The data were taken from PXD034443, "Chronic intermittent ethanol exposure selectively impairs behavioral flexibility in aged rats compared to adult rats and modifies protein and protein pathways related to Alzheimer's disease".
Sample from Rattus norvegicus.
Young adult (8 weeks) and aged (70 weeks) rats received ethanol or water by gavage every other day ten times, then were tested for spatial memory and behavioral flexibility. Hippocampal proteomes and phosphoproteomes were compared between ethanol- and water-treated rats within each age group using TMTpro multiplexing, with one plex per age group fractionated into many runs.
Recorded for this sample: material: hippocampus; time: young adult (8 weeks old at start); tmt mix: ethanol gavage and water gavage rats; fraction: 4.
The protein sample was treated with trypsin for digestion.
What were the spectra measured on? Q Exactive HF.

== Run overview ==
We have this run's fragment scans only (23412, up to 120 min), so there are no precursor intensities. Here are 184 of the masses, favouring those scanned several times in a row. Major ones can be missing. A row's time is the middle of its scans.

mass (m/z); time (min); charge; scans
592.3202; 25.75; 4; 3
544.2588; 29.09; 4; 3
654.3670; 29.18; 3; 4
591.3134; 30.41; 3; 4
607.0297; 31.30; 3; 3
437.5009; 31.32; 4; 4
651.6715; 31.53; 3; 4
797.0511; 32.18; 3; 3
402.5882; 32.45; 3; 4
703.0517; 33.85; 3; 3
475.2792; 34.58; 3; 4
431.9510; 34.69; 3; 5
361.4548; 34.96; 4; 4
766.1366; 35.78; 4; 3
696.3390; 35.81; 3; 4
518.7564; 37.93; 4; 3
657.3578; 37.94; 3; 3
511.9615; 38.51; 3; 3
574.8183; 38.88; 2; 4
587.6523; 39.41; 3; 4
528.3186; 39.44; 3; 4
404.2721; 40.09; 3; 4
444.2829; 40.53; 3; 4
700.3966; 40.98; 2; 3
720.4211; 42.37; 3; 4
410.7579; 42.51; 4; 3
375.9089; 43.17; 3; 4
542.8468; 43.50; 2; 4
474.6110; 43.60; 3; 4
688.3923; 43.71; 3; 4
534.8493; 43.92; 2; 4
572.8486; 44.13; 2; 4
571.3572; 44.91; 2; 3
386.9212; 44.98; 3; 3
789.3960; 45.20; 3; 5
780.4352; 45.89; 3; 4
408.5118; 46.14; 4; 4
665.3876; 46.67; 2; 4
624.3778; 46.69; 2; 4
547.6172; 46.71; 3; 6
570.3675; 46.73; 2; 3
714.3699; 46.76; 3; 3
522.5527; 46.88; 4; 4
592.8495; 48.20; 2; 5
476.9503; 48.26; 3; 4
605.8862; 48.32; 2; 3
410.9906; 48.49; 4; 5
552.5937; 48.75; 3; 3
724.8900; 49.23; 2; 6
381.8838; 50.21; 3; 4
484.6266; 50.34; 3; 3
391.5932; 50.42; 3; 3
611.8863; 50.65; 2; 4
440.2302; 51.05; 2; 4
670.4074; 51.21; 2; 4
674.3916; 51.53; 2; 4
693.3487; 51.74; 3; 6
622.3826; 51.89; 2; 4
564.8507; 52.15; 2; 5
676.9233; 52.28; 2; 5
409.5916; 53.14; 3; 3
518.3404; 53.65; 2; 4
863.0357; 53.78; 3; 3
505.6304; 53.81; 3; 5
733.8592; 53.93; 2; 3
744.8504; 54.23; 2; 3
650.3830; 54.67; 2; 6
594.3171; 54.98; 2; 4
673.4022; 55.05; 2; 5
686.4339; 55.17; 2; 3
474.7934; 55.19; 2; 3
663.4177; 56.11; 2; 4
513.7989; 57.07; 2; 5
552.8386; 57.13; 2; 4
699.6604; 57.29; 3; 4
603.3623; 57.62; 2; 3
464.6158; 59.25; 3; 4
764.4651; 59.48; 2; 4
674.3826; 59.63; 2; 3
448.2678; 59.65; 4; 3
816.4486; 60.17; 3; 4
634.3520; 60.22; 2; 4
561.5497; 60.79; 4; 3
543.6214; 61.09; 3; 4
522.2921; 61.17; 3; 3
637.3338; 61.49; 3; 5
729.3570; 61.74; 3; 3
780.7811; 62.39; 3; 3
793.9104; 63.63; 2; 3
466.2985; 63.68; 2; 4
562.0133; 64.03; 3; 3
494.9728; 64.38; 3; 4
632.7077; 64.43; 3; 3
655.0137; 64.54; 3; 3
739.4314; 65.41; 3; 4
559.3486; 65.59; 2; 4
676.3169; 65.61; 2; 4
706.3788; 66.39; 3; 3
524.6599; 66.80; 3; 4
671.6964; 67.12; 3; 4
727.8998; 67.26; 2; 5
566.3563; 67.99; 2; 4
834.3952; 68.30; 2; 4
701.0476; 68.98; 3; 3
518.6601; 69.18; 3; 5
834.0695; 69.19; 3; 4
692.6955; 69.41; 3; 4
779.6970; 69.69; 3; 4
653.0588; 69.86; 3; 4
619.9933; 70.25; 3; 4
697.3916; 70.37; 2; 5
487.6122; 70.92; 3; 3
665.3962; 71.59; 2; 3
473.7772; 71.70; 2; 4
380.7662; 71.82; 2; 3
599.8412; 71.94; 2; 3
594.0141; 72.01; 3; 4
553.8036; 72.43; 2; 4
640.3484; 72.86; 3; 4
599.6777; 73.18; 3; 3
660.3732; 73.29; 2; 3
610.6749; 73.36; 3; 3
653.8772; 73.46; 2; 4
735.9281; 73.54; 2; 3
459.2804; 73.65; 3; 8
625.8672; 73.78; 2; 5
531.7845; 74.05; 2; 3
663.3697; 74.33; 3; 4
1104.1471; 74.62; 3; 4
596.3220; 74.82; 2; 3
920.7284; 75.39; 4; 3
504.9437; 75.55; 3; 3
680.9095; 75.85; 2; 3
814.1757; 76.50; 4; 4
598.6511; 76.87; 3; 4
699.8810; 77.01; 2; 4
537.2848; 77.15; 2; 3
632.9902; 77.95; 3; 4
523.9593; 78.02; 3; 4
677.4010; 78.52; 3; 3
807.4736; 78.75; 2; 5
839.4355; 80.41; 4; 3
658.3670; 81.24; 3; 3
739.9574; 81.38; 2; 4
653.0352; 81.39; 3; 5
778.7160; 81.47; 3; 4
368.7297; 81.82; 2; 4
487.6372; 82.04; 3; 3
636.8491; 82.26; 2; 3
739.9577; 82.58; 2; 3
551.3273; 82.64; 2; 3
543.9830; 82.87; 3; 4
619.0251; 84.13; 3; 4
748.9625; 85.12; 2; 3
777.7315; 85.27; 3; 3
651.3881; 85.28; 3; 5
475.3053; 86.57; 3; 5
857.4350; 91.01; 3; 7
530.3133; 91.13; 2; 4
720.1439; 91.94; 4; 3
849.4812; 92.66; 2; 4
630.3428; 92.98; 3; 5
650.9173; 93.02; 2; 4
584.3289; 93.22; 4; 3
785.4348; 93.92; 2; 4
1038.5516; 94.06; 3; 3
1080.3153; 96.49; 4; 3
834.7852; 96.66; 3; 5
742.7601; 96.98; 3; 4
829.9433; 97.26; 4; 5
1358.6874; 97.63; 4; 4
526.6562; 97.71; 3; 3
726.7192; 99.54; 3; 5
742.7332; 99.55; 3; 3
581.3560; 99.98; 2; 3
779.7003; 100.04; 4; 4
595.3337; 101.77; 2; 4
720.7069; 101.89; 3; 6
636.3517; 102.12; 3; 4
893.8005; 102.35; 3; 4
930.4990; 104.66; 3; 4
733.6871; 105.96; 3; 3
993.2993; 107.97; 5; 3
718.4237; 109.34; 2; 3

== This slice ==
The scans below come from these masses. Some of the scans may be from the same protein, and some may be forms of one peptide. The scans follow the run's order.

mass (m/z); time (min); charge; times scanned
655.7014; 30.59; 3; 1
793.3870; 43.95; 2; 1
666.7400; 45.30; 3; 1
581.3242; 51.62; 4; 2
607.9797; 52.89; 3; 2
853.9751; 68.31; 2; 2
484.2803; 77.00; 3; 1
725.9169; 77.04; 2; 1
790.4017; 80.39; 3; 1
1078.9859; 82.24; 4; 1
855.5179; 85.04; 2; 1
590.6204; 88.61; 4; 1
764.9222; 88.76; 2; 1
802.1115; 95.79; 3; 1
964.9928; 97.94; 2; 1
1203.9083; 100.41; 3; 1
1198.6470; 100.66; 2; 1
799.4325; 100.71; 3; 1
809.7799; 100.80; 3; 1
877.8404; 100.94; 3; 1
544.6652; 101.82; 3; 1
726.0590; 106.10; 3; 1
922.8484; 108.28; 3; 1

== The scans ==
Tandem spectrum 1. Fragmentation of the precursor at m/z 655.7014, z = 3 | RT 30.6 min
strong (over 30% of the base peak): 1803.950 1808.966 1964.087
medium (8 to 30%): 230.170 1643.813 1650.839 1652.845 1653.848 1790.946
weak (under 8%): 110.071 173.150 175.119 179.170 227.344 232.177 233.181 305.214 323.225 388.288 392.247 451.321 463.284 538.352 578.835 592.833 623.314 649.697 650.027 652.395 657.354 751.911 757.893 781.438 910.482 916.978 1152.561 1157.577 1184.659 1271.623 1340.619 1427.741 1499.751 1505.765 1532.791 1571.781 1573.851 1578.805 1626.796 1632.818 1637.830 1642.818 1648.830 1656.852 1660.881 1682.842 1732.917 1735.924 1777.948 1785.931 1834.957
Plausible peptides:
- [+304.2071]-SAC[+57.0215]K[+304.2071]EENSK[+304.2071] 90%
Protein: a variant or close relative of Alpha-1-inhibitor 3 (A1i3, P14046)
Ions assigned: 451.321 = y1, 538.352 = y2, 652.395 = y3, 781.438 = y4, 910.482 = y5, 751.911 = y7(2+), 1573.851 = y8, 392.247 = b1, 463.284 = b2, 623.314 = b3, 1184.659 = b5, 592.833 = b5(2+), 657.354 = b6(2+), 1427.741 = b7, 757.893 = b8(2+), 649.697 = prec-H2O(3+), 650.027 = prec-NH3(3+), 305.214 = cleaved tag

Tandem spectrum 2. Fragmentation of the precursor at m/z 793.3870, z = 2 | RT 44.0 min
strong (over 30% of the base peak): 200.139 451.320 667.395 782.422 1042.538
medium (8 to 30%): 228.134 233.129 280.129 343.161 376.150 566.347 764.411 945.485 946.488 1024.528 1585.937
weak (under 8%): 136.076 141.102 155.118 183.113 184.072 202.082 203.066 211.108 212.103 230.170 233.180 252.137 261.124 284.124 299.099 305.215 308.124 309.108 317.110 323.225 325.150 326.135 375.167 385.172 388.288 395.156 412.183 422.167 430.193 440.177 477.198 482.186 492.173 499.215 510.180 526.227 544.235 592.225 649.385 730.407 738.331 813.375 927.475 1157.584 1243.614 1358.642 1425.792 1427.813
Plausible peptides:
- NIDSNPYDTDK[+304.2071] 99%
Protein: Vesicle-fusing ATPase (Nsf, Q9QUL6)
Ions assigned: 451.320 = y1, 566.347 = y2, 667.395 = y3, 782.422 = y4, 945.485 = y5, 1042.538 = y6, 1243.614 = y8, 1358.642 = y9, 228.134 = b2, 343.161 = b3, 430.193 = b4, 544.235 = b5, 649.385 = y3-H2O, 764.411 = y4-H2O, 927.475 = y5-H2O, 1024.528 = y6-H2O, 211.108 = b2-NH3, 325.150 = b3-H2O, 326.135 = b3-NH3, 412.183 = b4-H2O, 526.227 = b5-H2O, 200.139 = a2, 184.072 = int(SN-H2O), 202.082 = int(SN), 203.066 = int(DS), 212.103 = int(NP), 233.129 = int(PY-CO), 261.124 = int(PY), 299.099 = int(DSN-H2O), 317.110 = int(DSN), 375.167 = int(NPY), 376.150 = int(PYD), 477.198 = int(PYDT), 592.225 = int(PYDTD), 136.076 = imm. Y, 305.215 = cleaved tag

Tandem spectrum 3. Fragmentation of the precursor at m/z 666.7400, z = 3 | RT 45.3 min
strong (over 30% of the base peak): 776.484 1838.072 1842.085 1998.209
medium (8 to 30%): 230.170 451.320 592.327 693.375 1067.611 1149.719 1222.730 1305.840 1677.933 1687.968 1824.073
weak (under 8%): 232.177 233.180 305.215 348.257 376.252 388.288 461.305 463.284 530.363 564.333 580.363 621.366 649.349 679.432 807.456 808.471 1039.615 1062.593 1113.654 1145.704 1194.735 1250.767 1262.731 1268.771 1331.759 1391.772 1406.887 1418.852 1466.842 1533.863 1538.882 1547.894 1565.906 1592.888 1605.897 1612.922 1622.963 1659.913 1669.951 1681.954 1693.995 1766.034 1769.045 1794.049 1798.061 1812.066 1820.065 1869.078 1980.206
Plausible peptides:
- [+304.2071]-ASETPK[+304.2071]PVEK[+304.2071] 99%
Protein: Proline-rich coiled-coil 2B (Prrc2b, D3ZZ51)
Ions assigned: 451.320 = y1, 580.363 = y2, 679.432 = y3, 776.484 = y4, 1305.840 = y6, 1406.887 = y7, 1622.963 = y9, 376.252 = b1, 463.284 = b2, 592.327 = b3, 693.375 = b4, 1222.730 = b6, 1418.852 = b8, 1547.894 = b9, 348.257 = a1, 564.333 = a3, 1194.735 = a6, 1998.209 = prec, 305.215 = cleaved tag

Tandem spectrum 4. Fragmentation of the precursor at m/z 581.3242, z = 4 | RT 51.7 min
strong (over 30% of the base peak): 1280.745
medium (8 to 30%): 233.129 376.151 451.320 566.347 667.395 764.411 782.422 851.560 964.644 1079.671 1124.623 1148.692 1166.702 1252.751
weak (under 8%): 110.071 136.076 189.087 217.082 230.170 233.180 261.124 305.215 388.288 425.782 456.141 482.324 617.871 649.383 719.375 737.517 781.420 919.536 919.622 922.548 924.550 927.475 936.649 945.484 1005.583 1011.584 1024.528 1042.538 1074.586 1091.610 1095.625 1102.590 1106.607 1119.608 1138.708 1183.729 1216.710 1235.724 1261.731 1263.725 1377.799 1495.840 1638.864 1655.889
Relative to scan 2, this peptide measures about 736.51 Da heavier. Shared peaks include that scan's y1, y2, y3, y4, y5 and y6. Shifted by that mass: scan 2's b2 to 964.644 (b3 here), b3 to 1079.671 (b4 here), b4 to 1166.702 (b5 here), b5 to 1280.745 (b6 here).
Plausible peptides:
- [+304.2071]-K[+304.2071]NIDSNPYDTDK[+304.2071] 99%
Protein: Vesicle-fusing ATPase (Nsf, Q9QUL6)
Ions assigned: 451.320 = y1, 566.347 = y2, 667.395 = y3, 782.422 = y4, 945.484 = y5, 1042.538 = y6, 737.517 = b1, 851.560 = b2, 964.644 = b3, 1079.671 = b4, 1166.702 = b5, 1280.745 = b6, 1377.799 = b7, 1655.889 = b9, 649.383 = y3-H2O, 764.411 = y4-H2O, 927.475 = y5-H2O, 1024.528 = y6-H2O, 1148.692 = b5-H2O, 1263.725 = b6-NH3, 1638.864 = b9-NH3, 936.649 = a3, 1138.708 = a5, 1252.751 = a6, 189.087 = int(DT-CO), 217.082 = int(DT), 233.129 = int(PY-CO), 261.124 = int(PY), 376.151 = int(PYD), 136.076 = imm. Y, 305.215 = cleaved tag

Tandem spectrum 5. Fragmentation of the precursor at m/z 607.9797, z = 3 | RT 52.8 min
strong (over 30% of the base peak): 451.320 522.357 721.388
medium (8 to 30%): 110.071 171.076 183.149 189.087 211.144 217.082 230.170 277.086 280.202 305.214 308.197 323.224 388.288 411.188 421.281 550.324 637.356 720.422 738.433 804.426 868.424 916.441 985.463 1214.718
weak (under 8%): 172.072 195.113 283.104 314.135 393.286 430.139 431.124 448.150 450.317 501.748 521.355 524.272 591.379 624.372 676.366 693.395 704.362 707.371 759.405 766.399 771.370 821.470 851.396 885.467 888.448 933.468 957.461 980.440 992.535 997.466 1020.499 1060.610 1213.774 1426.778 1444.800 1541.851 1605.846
Plausible peptides:
- TDPPIIEGNM[+15.9949]ESAK[+304.2071] 99%
Protein: Contactin-1 (Cntn1, Q63198)
Ions assigned: 451.320 = y1, 522.357 = y2, 738.433 = y4, 885.467 = y5, 1605.846 = y12, 217.082 = b2, 314.135 = b3, 411.188 = b4, 524.272 = b5, 637.356 = b6, 766.399 = b7, 591.379 = y3-H2O, 720.422 = y4-H2O, 821.470 = y5-CH4SO, 992.535 = y7-CH4SO, 1444.800 = y11-CH4SO, 1541.851 = y12-CH4SO, 1020.499 = b10-CH4SO, 189.087 = a2, 172.072 = int(GN), 183.149 = int(PI-CO), 195.113 = int(PP), 211.144 = int(PI), 277.086 = int(M[+15.9949]E), 308.197 = int(PPI), 421.281 = int(PPII), 448.150 = int(EGNM[+15.9949]), 550.324 = int(PPIIE), 305.214 = cleaved tag

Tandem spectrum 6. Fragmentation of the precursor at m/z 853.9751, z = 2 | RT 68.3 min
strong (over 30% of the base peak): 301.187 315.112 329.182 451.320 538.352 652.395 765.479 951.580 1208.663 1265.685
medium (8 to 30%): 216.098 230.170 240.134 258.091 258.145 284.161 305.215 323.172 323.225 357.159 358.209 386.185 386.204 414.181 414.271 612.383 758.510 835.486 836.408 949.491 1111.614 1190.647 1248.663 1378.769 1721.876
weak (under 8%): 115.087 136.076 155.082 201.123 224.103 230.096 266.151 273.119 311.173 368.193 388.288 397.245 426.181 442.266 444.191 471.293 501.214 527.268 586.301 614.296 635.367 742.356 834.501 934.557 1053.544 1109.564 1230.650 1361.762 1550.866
Plausible peptides:
- ISGAIGPC[+57.0215]VSLNSK[+304.2071] 99%
Protein: Protein transport protein SEC23 (Sec23a, F7F6X6)
Ions assigned: 451.320 = y1, 538.352 = y2, 652.395 = y3, 765.479 = y4, 951.580 = y6, 1111.614 = y7, 1208.663 = y8, 1265.685 = y9, 1378.769 = y10, 201.123 = b2, 258.145 = b3, 329.182 = b4, 442.266 = b5, 635.367 = y3-NH3, 834.501 = y5-H2O, 835.486 = y5-NH3, 934.557 = y6-NH3, 1190.647 = y8-H2O, 1248.663 = y9-NH3, 240.134 = b3-H2O, 311.173 = b4-H2O, 301.187 = a4, 414.271 = a5, 155.082 = int(GP), 216.098 = int(SGA), 230.096 = int(PC[+57.0215]-CO), 258.091 = int(PC[+57.0215]), 315.112 = int(GPC[+57.0215]), 357.159 = int(PC[+57.0215]V), 414.181 = int(GPC[+57.0215]V), 444.191 = int(PC[+57.0215]VS), 305.215 = cleaved tag

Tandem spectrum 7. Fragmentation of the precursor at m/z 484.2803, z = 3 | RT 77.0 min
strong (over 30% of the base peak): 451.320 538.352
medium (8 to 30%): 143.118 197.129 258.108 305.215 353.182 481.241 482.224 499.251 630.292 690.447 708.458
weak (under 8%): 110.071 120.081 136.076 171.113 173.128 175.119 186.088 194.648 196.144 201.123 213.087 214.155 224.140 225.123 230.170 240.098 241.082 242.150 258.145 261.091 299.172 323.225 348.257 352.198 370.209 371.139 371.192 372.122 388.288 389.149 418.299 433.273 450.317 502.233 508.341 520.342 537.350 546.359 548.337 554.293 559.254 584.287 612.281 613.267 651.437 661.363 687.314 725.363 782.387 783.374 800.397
Plausible peptides:
- QLQEMLGLSK[+304.2071] 99%
Protein: Protein transport protein SEC23 (Sec23a, F7F6X6)
Ions assigned: 451.320 = y1, 538.352 = y2, 651.437 = y3, 708.458 = y4, 242.150 = b2, 370.209 = b3, 499.251 = b4, 630.292 = b5, 800.397 = b7, 520.342 = y2-H2O, 690.447 = y4-H2O, 224.140 = b2-H2O, 225.123 = b2-NH3, 352.198 = b3-H2O, 353.182 = b3-NH3, 481.241 = b4-H2O, 482.224 = b4-NH3, 612.281 = b5-H2O, 613.267 = b5-NH3, 725.363 = b6-H2O, 782.387 = b7-H2O, 783.374 = b7-NH3, 214.155 = a2, 143.118 = int(LG-CO), 171.113 = int(LG), 173.128 = int(LS-CO), 201.123 = int(LS), 240.098 = int(QE-H2O), 258.108 = int(QE), 258.145 = int(GLS), 261.091 = int(EM), 371.139 = int(QEM-H2O), 371.192 = int(LQE), 389.149 = int(QEM), 502.233 = int(LQEM), 305.215 = cleaved tag

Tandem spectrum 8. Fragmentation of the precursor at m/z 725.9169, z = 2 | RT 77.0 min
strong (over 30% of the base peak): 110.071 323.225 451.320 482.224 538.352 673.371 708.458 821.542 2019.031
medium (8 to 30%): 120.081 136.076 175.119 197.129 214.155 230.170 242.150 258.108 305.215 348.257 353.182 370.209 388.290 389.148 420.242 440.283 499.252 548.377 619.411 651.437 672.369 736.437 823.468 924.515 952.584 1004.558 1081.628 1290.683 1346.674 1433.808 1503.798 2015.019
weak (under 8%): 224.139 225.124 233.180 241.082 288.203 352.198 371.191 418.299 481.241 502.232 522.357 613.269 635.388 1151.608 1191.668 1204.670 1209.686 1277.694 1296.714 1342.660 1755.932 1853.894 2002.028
The same neutral mass as scan 7, at another charge and at about the same time. The peaks in common include scan 7's b2, b3, b4, y1, y2, y3 and y4.
Plausible peptides:
- QLQEMLGLSK[+304.2071] 99%
Protein: Protein transport protein SEC23 (Sec23a, F7F6X6)
Ions assigned: 451.320 = y1, 538.352 = y2, 651.437 = y3, 708.458 = y4, 821.542 = y5, 952.584 = y6, 1081.628 = y7, 1209.686 = y8, 242.150 = b2, 370.209 = b3, 499.252 = b4, 1191.668 = y8-H2O, 224.139 = b2-H2O, 225.124 = b2-NH3, 352.198 = b3-H2O, 353.182 = b3-NH3, 481.241 = b4-H2O, 482.224 = b4-NH3, 613.269 = b5-NH3, 214.155 = a2, 258.108 = int(QE), 371.191 = int(LQE), 389.148 = int(QEM), 502.232 = int(LQEM), 305.215 = cleaved tag

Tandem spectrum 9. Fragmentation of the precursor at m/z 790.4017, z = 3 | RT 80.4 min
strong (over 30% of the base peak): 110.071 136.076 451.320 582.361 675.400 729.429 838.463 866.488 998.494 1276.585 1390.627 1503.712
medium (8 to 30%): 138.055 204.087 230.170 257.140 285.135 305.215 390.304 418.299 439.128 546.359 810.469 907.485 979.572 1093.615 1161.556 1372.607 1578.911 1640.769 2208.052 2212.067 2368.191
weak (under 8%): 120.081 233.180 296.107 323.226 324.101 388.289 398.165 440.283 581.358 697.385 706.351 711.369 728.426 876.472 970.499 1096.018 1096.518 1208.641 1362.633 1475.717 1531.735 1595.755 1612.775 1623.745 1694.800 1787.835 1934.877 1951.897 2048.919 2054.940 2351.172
Plausible peptides:
- [+304.2071]-IQEYC[+57.0215]YDNIHFMK[+304.2071] 99%
Protein: eIF5-mimic protein 2 (Bzw1, Q6P7P5)
Ions assigned: 451.320 = y1, 582.361 = y2, 729.429 = y3, 866.488 = y4, 979.572 = y5, 1093.615 = y6, 1208.641 = y7, 1531.735 = y9, 1694.800 = y10, 1951.897 = y12, 418.299 = b1, 546.359 = b2, 675.400 = b3, 838.463 = b4, 998.494 = b5, 1161.556 = b6, 1276.585 = b7, 1390.627 = b8, 1503.712 = b9, 1640.769 = b10, 1787.835 = b11, 1934.877 = y12-NH3, 1372.607 = b8-H2O, 1623.745 = b10-NH3, 390.304 = a1, 810.469 = a4, 970.499 = a5, 1362.633 = a8, 1475.717 = a9, 1612.775 = a10, 257.140 = int(HF-CO), 285.135 = int(HF), 296.107 = int(YC[+57.0215]-CO), 324.101 = int(YC[+57.0215]), 439.128 = int(C[+57.0215]YD), 110.071 = imm. H, 120.081 = imm. F, 136.076 = imm. Y, 305.215 = cleaved tag

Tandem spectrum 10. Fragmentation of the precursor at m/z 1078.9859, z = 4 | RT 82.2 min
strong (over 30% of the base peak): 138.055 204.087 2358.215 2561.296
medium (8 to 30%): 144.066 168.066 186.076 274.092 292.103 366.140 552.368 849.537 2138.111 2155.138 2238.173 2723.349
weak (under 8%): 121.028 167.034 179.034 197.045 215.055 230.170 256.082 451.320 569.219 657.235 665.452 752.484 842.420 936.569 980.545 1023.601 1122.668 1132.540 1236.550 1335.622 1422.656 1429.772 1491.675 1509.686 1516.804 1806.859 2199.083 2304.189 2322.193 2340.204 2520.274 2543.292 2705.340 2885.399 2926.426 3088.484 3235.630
Plausible peptides:
- [+304.2071]-GN[+2157.7830]YSC[+57.0215]FVSSPSITK[+304.2071] 90%
Protein: Contactin-1 (Cntn1, Q63198)
Ions assigned: 451.320 = y1, 552.368 = y2, 665.452 = y3, 752.484 = y4, 849.537 = y5, 936.569 = y6, 1023.601 = y7, 1122.668 = y8, 1429.772 = y10, 1516.804 = y11, 1132.540 = b7, 138.055 = HexNAc fragment, 144.066 = HexNAc fragment, 168.066 = HexNAc-2H2O, 186.076 = HexNAc-H2O, 204.087 = HexNAc, 274.092 = NeuAc-H2O, 292.103 = NeuAc, 366.140 = HexHexNAc, 657.235 = HexHexNAcNeuAc, 2155.138 = Y0, 2358.215 = Y1, 2561.296 = Y2, 2723.349 = Y3, 2885.399 = Y4

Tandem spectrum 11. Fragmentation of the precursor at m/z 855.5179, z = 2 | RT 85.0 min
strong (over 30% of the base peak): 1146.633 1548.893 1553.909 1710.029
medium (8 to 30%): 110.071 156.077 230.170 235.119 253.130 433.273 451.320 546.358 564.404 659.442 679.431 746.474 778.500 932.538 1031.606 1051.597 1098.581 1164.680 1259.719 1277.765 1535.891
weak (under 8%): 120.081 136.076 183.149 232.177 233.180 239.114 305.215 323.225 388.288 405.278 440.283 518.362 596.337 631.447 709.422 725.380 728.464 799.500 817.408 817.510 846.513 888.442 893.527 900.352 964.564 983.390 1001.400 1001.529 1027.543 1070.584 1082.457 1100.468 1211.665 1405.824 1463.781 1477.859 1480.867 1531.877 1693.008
Plausible peptides:
- [+304.2071]-QLLSADVDIK[+304.2071] 99%
Protein: Vesicle-fusing ATPase (Nsf, Q9QUL6)
Ions assigned: 451.320 = y1, 564.404 = y2, 679.431 = y3, 778.500 = y4, 893.527 = y5, 964.564 = y6, 1051.597 = y7, 1164.680 = y8, 1277.765 = y9, 433.273 = b1, 546.358 = b2, 659.442 = b3, 746.474 = b4, 817.510 = b5, 932.538 = b6, 1031.606 = b7, 1146.633 = b8, 1259.719 = b9, 728.464 = b4-H2O, 799.500 = b5-H2O, 405.278 = a1, 518.362 = a2, 631.447 = a3, 846.513 = prec-H2O(2+), 1710.029 = prec, 305.215 = cleaved tag

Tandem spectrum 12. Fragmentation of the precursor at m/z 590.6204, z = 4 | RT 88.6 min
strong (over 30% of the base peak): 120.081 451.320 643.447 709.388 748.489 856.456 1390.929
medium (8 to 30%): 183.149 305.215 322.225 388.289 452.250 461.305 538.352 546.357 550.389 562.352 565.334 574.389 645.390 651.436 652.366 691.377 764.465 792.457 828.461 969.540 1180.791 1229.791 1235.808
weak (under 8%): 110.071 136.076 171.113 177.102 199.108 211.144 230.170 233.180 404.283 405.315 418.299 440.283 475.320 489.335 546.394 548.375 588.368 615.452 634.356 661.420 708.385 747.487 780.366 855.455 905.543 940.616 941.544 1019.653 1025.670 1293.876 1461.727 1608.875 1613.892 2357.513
Plausible peptides:
- [+304.2071]-M[+15.9949]LSGFIPLK[+304.2071]PTVK[+304.2071] 99%
Protein: Alpha-1-inhibitor 3 (A1i3, P14046) (or a close relative)
Ions assigned: 451.320 = y1, 550.389 = y2, 651.436 = y3, 748.489 = y4, 1180.791 = y5, 1293.876 = y6, 1390.929 = y7, 452.250 = b1, 565.334 = b2, 652.366 = b3, 709.388 = b4, 856.456 = b5, 969.540 = b6, 905.543 = b11(2+), 588.368 = b3-CH4SO, 634.356 = b3-H2O, 645.390 = b4-CH4SO, 691.377 = b4-H2O, 792.457 = b5-CH4SO, 828.461 = a5, 941.544 = a6, 171.113 = int(PT-CO), 183.149 = int(IP-CO), 199.108 = int(PT), 211.144 = int(IP), 546.394 = int(LK[+304.2071]), 643.447 = int(PLK[+304.2071]), 940.616 = int(PLK[+304.2071]PTV), 120.081 = imm. F, 305.215 = cleaved tag

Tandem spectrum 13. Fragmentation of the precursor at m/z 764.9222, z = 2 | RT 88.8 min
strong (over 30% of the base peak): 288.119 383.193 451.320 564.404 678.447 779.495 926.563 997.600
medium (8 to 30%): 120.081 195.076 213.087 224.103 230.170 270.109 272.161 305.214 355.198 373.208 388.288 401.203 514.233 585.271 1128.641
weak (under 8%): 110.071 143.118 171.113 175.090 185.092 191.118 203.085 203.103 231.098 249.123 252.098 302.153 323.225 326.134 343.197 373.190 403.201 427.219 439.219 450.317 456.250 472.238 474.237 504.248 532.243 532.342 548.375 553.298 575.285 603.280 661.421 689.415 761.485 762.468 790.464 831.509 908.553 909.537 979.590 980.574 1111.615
Plausible peptides:
- ETGLMAFTNLK[+304.2071] 99%
Protein: Alpha-1-inhibitor 3 (A1i3, P14046)
Ions assigned: 451.320 = y1, 564.404 = y2, 678.447 = y3, 779.495 = y4, 926.563 = y5, 997.600 = y6, 1128.641 = y7, 231.098 = b2, 288.119 = b3, 401.203 = b4, 532.243 = b5, 603.280 = b6, 661.421 = y3-NH3, 761.485 = y4-H2O, 762.468 = y4-NH3, 908.553 = y5-H2O, 909.537 = y5-NH3, 979.590 = y6-H2O, 980.574 = y6-NH3, 1111.615 = y7-NH3, 213.087 = b2-H2O, 270.109 = b3-H2O, 383.193 = b4-H2O, 514.233 = b5-H2O, 585.271 = b6-H2O, 203.103 = a2, 373.208 = a4, 504.248 = a5, 575.285 = a6, 143.118 = int(GL-CO), 171.113 = int(GL), 175.090 = int(MA-CO), 203.085 = int(MA), 249.123 = int(FT), 272.161 = int(TGL), 302.153 = int(GLM), 373.190 = int(GLMA), 403.201 = int(TGLM), 120.081 = imm. F, 305.214 = cleaved tag

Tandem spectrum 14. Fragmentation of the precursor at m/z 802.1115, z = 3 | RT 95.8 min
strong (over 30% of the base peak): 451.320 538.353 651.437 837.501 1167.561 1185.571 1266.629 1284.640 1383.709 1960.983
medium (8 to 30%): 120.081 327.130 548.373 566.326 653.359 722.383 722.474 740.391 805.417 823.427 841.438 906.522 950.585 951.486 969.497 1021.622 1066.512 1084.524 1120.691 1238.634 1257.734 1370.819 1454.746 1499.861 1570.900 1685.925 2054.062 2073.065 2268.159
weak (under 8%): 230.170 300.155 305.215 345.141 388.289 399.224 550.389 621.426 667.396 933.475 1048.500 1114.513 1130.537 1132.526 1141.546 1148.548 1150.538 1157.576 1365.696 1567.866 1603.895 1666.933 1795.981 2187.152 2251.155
Plausible peptides:
- [+304.2071]-GGFSSTQDTVVALDALSK[+304.2071] 99%
Protein: Alpha-1-inhibitor 3 (A1i3, P14046) (or a close relative)
Ions assigned: 451.320 = y1, 538.353 = y2, 651.437 = y3, 722.474 = y4, 837.501 = y5, 950.585 = y6, 1021.622 = y7, 1120.691 = y8, 566.326 = b3, 653.359 = b4, 740.391 = b5, 841.438 = b6, 969.497 = b7, 1084.524 = b8, 1185.571 = b9, 1284.640 = b10, 1383.709 = b11, 1454.746 = b12, 722.383 = b5-H2O, 823.427 = b6-H2O, 951.486 = b7-H2O, 1066.512 = b8-H2O, 1167.561 = b9-H2O, 1266.629 = b10-H2O, 1365.696 = b11-H2O, 1157.576 = a9, 300.155 = int(ALD), 327.130 = int(TQD-H2O), 345.141 = int(TQD), 399.224 = int(VALD), 120.081 = imm. F, 305.215 = cleaved tag

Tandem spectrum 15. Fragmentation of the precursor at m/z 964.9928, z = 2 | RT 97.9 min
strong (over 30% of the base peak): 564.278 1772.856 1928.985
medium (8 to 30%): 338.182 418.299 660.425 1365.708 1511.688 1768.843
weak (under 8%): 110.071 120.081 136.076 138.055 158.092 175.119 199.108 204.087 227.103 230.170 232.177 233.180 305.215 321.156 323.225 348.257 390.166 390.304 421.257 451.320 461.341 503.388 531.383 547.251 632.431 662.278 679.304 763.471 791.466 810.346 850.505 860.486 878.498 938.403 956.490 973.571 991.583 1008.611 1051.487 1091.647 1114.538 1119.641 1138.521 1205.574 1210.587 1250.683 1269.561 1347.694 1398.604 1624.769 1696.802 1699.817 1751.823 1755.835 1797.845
Plausible peptides:
- [+304.2071]-LIEMSLQMDPEYR 99%
Protein: Vesicle-fusing ATPase (Nsf, Q9QUL6)
Ions assigned: 175.119 = y1, 338.182 = y2, 564.278 = y4, 679.304 = y5, 810.346 = y6, 938.403 = y7, 1051.487 = y8, 1138.521 = y9, 1269.561 = y10, 1398.604 = y11, 1511.688 = y12, 418.299 = b1, 531.383 = b2, 660.425 = b3, 791.466 = b4, 878.498 = b5, 991.583 = b6, 1119.641 = b7, 1250.683 = b8, 1365.708 = b9, 158.092 = y1-NH3, 321.156 = y2-NH3, 547.251 = y4-NH3, 662.278 = y5-NH3, 860.486 = b5-H2O, 973.571 = b6-H2O, 1347.694 = b9-H2O, 390.304 = a1, 503.388 = a2, 632.431 = a3, 763.471 = a4, 850.505 = a5, 1091.647 = a7, 1928.985 = prec, 199.108 = int(PE-CO), 227.103 = int(PE), 390.166 = int(PEY), 136.076 = imm. Y, 305.215 = cleaved tag

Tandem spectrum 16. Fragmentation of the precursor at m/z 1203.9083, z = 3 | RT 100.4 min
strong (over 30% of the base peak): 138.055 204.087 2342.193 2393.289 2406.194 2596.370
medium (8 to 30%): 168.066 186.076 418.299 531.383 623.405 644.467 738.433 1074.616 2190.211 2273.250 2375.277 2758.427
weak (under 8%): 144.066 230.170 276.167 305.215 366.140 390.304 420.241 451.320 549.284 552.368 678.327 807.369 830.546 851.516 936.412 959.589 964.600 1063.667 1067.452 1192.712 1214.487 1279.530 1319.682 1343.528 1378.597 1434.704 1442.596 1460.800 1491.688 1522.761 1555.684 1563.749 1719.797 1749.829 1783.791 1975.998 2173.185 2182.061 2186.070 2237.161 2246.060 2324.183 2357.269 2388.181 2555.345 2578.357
Plausible peptides:
- [+304.2071]-ILIWEDGSLEINN[+1419.5022]ITR 90%
Protein: Contactin-1 (Cntn1, Q63198)
Ions assigned: 276.167 = y2, 418.299 = b1, 531.383 = b2, 644.467 = b3, 830.546 = b4, 959.589 = b5, 1074.616 = b6, 1460.800 = b10, 390.304 = a1, 138.055 = HexNAc fragment, 144.066 = HexNAc fragment, 168.066 = HexNAc-2H2O, 186.076 = HexNAc-H2O, 204.087 = HexNAc, 366.140 = HexHexNAc, 2190.211 = Y0, 2393.289 = Y1, 2596.370 = Y2, 2758.427 = Y3, 305.215 = cleaved tag

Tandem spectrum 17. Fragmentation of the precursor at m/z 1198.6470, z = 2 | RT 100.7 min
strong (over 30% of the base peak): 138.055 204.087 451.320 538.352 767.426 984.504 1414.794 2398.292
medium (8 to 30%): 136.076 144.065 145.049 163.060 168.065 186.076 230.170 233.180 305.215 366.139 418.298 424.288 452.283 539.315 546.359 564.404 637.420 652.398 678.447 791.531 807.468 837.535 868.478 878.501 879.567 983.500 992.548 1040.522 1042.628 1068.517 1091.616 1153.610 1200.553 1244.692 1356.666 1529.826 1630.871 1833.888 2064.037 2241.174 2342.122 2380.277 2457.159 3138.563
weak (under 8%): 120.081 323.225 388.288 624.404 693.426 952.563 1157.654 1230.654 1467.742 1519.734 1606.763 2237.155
Plausible peptides:
- [+304.2071]-FSIDTN[+0.9840]GISDYSLNIK[+304.2071] 99%
Protein: Alpha-1-inhibitor 3 (A1i3, P14046)
Ions assigned: 451.320 = y1, 564.404 = y2, 678.447 = y3, 791.531 = y4, 452.283 = b1, 539.315 = b2, 652.398 = b3, 767.426 = b4, 868.478 = b5, 983.500 = b6, 1040.522 = b7, 1153.610 = b8, 424.288 = a1, 624.404 = a3, 120.081 = imm. F, 136.076 = imm. Y, 305.215 = cleaved tag

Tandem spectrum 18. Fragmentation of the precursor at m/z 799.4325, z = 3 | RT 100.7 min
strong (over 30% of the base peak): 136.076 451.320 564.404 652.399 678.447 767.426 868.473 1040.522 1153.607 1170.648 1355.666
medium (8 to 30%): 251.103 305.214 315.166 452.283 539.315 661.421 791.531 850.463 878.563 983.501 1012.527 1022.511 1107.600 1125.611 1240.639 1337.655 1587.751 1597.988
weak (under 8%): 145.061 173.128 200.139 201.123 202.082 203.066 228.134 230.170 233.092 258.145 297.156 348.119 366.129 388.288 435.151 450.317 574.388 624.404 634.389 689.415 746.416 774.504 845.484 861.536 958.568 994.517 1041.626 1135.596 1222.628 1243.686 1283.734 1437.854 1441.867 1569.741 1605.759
Same neutral mass as scan 17, in a different charge state and at about the same time. Shared peaks include scan 17's b5, b6, b7, b8, y1, y2, y3 and y4.
Plausible peptides:
- [+304.2071]-FSIDTN[+0.9840]GISDYSLNIK[+304.2071] 99%
Protein: Alpha-1-inhibitor 3 (A1i3, P14046)
Ions assigned: 451.320 = y1, 564.404 = y2, 678.447 = y3, 791.531 = y4, 878.563 = y5, 1041.626 = y6, 1243.686 = y8, 452.283 = b1, 539.315 = b2, 652.399 = b3, 767.426 = b4, 868.473 = b5, 983.501 = b6, 1040.522 = b7, 1153.607 = b8, 1240.639 = b9, 1355.666 = b10, 1605.759 = b12, 661.421 = y3-NH3, 774.504 = y4-NH3, 861.536 = y5-NH3, 634.389 = b3-H2O, 850.463 = b5-H2O, 1022.511 = b7-H2O, 1135.596 = b8-H2O, 1222.628 = b9-H2O, 1337.655 = b10-H2O, 1587.751 = b12-H2O, 624.404 = a3, 1012.527 = a7, 1125.611 = a8, 173.128 = int(SI-CO), 200.139 = int(LN-CO), 201.123 = int(SI), 203.066 = int(SD), 228.134 = int(LN), 233.092 = int(YS-H2O), 251.103 = int(YS), 258.145 = int(GIS), 297.156 = int(SLN-H2O), 315.166 = int(SLN), 348.119 = int(SDY-H2O), 366.129 = int(SDY), 136.076 = imm. Y, 305.214 = cleaved tag

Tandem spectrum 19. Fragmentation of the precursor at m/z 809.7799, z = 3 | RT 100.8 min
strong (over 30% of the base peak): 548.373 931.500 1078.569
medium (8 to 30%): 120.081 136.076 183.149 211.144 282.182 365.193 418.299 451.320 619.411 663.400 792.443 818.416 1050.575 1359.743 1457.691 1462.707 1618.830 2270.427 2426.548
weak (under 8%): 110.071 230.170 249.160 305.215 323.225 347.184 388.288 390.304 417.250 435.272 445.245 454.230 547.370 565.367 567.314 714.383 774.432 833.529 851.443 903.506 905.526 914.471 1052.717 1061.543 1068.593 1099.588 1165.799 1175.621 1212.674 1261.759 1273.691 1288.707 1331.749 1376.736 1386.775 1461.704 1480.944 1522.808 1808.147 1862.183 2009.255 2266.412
Plausible peptides:
- NLHPLNELFPLAYIEDPK[+304.2071] 99%
Protein: Alpha-1-inhibitor 3 (A1i3, P14046) (or a close relative)
Ions assigned: 451.320 = y1, 548.373 = y2, 663.400 = y3, 792.443 = y4, 905.526 = y5, 1068.593 = y6, 365.193 = b3, 818.416 = b7, 931.500 = b8, 1078.569 = b9, 1175.621 = b10, 1288.707 = b11, 1359.743 = b12, 1522.808 = b13, 774.432 = y4-H2O, 1050.575 = y6-H2O, 1331.749 = y9-H2O, 347.184 = b3-H2O, 914.471 = b8-NH3, 1061.543 = b9-NH3, 903.506 = a8, 183.149 = int(PL-CO), 211.144 = int(PL), 282.182 = int(PLA), 445.245 = int(PLAY), 454.230 = int(PLNE), 567.314 = int(PLNEL), 714.383 = int(PLNELF), 110.071 = imm. H, 120.081 = imm. F, 136.076 = imm. Y, 305.215 = cleaved tag

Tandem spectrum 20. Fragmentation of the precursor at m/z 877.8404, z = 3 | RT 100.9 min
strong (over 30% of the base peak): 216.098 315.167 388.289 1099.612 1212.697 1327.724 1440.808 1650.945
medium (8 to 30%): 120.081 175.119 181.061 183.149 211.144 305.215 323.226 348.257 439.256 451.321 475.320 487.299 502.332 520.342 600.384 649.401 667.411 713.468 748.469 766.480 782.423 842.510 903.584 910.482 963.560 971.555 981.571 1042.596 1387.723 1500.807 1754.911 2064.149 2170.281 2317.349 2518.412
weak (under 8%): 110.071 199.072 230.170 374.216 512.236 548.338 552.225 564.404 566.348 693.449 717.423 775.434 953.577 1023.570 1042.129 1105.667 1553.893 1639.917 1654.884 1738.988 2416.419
Plausible peptides:
- SQVFSK[+304.2071]PILDLGAEELILQAR 99%
Protein: Armadillo repeat-containing protein 6 (Armc6, A0A9K3Y7P0)
Ions assigned: 175.119 = y1, 374.216 = y3, 487.299 = y4, 600.384 = y5, 713.468 = y6, 842.510 = y7, 971.555 = y8, 1042.596 = y9, 1099.612 = y10, 1212.697 = y11, 1327.724 = y12, 1440.808 = y13, 1553.893 = y14, 1650.945 = y15, 1042.129 = y16(2+), 2170.281 = y17, 2317.349 = y18, 2416.419 = y19, 216.098 = b2, 315.167 = b3, 981.571 = b6, 199.072 = b2-NH3, 963.560 = b6-H2O, 953.577 = a6, 183.149 = int(PI-CO), 211.144 = int(PI), 439.256 = int(PILD), 502.332 = int(SK[+304.2071]-H2O), 520.342 = int(SK[+304.2071]), 649.401 = int(FSK[+304.2071]-H2O), 667.411 = int(FSK[+304.2071]), 766.480 = int(VFSK[+304.2071]), 120.081 = imm. F, 305.215 = cleaved tag

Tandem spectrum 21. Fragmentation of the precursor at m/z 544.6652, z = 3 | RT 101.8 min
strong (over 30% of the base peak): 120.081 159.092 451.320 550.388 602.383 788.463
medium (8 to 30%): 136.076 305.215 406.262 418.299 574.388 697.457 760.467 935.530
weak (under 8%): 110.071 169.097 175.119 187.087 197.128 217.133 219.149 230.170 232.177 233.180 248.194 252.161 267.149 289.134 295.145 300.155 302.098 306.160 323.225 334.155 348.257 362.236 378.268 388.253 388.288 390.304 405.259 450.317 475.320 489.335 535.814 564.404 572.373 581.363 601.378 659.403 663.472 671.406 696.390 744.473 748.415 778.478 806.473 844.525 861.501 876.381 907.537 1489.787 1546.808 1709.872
Plausible peptides:
- [+304.2071]-TPVWFFVK[+304.2071] 99%
Protein: Voltage-gated delayed rectifier potassium channel KCNH1 (Kcnh1, Q63472)
Ions assigned: 451.320 = y1, 550.388 = y2, 697.457 = y3, 844.525 = y4, 406.262 = b1, 602.383 = b3, 788.463 = b4, 935.530 = b5, 378.268 = a1, 475.320 = a2, 574.388 = a3, 760.467 = a4, 907.537 = a5, 197.128 = int(PV), 267.149 = int(FF-CO), 295.145 = int(FF), 306.160 = int(WF-CO), 334.155 = int(WF), 120.081 = imm. F, 159.092 = imm. W, 305.215 = cleaved tag

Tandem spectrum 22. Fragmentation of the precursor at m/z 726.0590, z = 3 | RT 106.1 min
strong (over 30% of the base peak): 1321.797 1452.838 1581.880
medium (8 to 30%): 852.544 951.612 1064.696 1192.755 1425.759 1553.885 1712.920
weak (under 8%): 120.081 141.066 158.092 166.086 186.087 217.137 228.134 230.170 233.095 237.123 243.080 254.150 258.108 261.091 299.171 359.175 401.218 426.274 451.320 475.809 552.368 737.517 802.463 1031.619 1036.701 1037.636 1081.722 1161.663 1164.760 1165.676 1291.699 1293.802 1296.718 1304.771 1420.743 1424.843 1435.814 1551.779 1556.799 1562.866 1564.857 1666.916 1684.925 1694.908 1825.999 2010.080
Plausible peptides:
- [+304.2071]-K[+304.2071]DVLQEMEMLNAF 99%
Protein: Vesicle-fusing ATPase (Nsf, Q9QUL6)
Ions assigned: 166.086 = y1, 237.123 = y2, 737.517 = b1, 852.544 = b2, 951.612 = b3, 1064.696 = b4, 1192.755 = b5, 1321.797 = b6, 1452.838 = b7, 1581.880 = b8, 1712.920 = b9, 1825.999 = b10, 1304.771 = b6-NH3, 1435.814 = b7-NH3, 1564.857 = b8-NH3, 1694.908 = b9-H2O, 1036.701 = a4, 1164.760 = a5, 1293.802 = a6, 1424.843 = a7, 1553.885 = a8, 1684.925 = a9, 158.092 = int(NA-CO), 186.087 = int(NA), 228.134 = int(LN), 233.095 = int(EM-CO), 243.080 = int(EM-H2O), 258.108 = int(QE), 261.091 = int(EM), 299.171 = int(LNA), 359.175 = int(MLN), 120.081 = imm. F

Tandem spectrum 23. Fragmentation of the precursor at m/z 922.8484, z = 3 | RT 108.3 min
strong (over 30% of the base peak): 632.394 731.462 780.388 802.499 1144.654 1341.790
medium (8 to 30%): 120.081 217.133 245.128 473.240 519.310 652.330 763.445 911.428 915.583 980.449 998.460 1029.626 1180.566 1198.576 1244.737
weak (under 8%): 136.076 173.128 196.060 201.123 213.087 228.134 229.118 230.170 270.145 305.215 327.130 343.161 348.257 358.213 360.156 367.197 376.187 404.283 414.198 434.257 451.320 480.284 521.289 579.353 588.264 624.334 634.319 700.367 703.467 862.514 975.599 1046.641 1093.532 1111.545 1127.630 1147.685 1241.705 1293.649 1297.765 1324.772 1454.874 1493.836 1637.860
Plausible peptides:
- [+304.2071]-ESMQMSLSLLPPTALVGLITFGR with an M+1 precursor 99%
Protein: Protein transport protein SEC23 (Sec23a, F7F6X6)
Ions assigned: 763.445 = y7, 862.514 = y8, 975.599 = y9, 1046.641 = y10, 1147.685 = y11, 1244.737 = y12, 1341.790 = y13, 1454.874 = y14, 434.257 = b1, 521.289 = b2, 652.330 = b3, 780.388 = b4, 911.428 = b5, 998.460 = b6, 1111.545 = b7, 1198.576 = b8, 1324.772 = y13-NH3, 634.319 = b3-H2O, 980.449 = b6-H2O, 1093.532 = b7-H2O, 1180.566 = b8-H2O, 1293.649 = b9-H2O, 624.334 = a3, 173.128 = int(SL-CO), 201.123 = int(SL), 270.145 = int(PTA), 367.197 = int(PPTA), 480.284 = int(PPTAL), 579.353 = int(PPTALV), 120.081 = imm. F, 305.215 = cleaved tag

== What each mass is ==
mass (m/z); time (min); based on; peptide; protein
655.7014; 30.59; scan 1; [+304.2071]-SAC[+57.0215]K[+304.2071]EENSK[+304.2071]; a variant or close relative of A1i3
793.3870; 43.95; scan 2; NIDSNPYDTDK[+304.2071]; Nsf
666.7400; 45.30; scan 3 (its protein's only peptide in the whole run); [+304.2071]-ASETPK[+304.2071]PVEK[+304.2071]; Prrc2b (rests on one peptide)
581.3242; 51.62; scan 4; [+304.2071]-K[+304.2071]NIDSNPYDTDK[+304.2071]; Nsf
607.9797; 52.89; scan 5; TDPPIIEGNM[+15.9949]ESAK[+304.2071]; Cntn1
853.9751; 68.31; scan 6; ISGAIGPC[+57.0215]VSLNSK[+304.2071]; Sec23a
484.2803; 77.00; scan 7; QLQEMLGLSK[+304.2071]; Sec23a
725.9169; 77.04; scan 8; QLQEMLGLSK[+304.2071]; Sec23a
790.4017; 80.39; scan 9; [+304.2071]-IQEYC[+57.0215]YDNIHFMK[+304.2071]; Bzw1
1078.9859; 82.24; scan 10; [+304.2071]-GN[+2157.7830]YSC[+57.0215]FVSSPSITK[+304.2071]; Cntn1
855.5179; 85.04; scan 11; [+304.2071]-QLLSADVDIK[+304.2071]; Nsf
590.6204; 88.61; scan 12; [+304.2071]-M[+15.9949]LSGFIPLK[+304.2071]PTVK[+304.2071]; A1i3 (or a close relative)
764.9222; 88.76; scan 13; ETGLMAFTNLK[+304.2071]; A1i3
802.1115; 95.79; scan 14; [+304.2071]-GGFSSTQDTVVALDALSK[+304.2071]; A1i3 (or a close relative)
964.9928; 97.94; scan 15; [+304.2071]-LIEMSLQMDPEYR; Nsf
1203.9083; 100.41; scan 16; [+304.2071]-ILIWEDGSLEINN[+1419.5022]ITR; Cntn1
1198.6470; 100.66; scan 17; [+304.2071]-FSIDTN[+0.9840]GISDYSLNIK[+304.2071]; A1i3
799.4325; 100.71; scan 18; [+304.2071]-FSIDTN[+0.9840]GISDYSLNIK[+304.2071]; A1i3
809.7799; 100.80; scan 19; NLHPLNELFPLAYIEDPK[+304.2071]; A1i3 (or a close relative)
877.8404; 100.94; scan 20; SQVFSK[+304.2071]PILDLGAEELILQAR; Armc6
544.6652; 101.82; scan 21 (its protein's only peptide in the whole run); [+304.2071]-TPVWFFVK[+304.2071]; Kcnh1 (rests on one peptide)
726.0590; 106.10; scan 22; [+304.2071]-K[+304.2071]DVLQEMEMLNAF; Nsf
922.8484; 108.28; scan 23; [+304.2071]-ESMQMSLSLLPPTALVGLITFGR with an M+1 precursor; Sec23a

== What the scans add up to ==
- Scans 1, 12, 13, 14, 17, 18 and 19: 6 peptides of Alpha-1-inhibitor 3 (A1i3, P14046) or of its close relatives.
- Scans 2, 4, 11, 15 and 22: 5 peptides of Vesicle-fusing ATPase (Nsf, Q9QUL6). These scans cover residues 105-116, 418-427, 649-661 and 713-725 of its 744 residues.
- Scans 5, 10 and 16: 3 peptides of Contactin-1 (Cntn1, Q63198). These scans cover residues 207-220, 461-476 and 656-669 of its 1021 residues.
- Scans 6, 7, 8 and 23: 3 peptides of Protein transport protein SEC23 (Sec23a, F7F6X6). These scans cover residues 149-171, 199-208 and 416-429 of its 765 residues.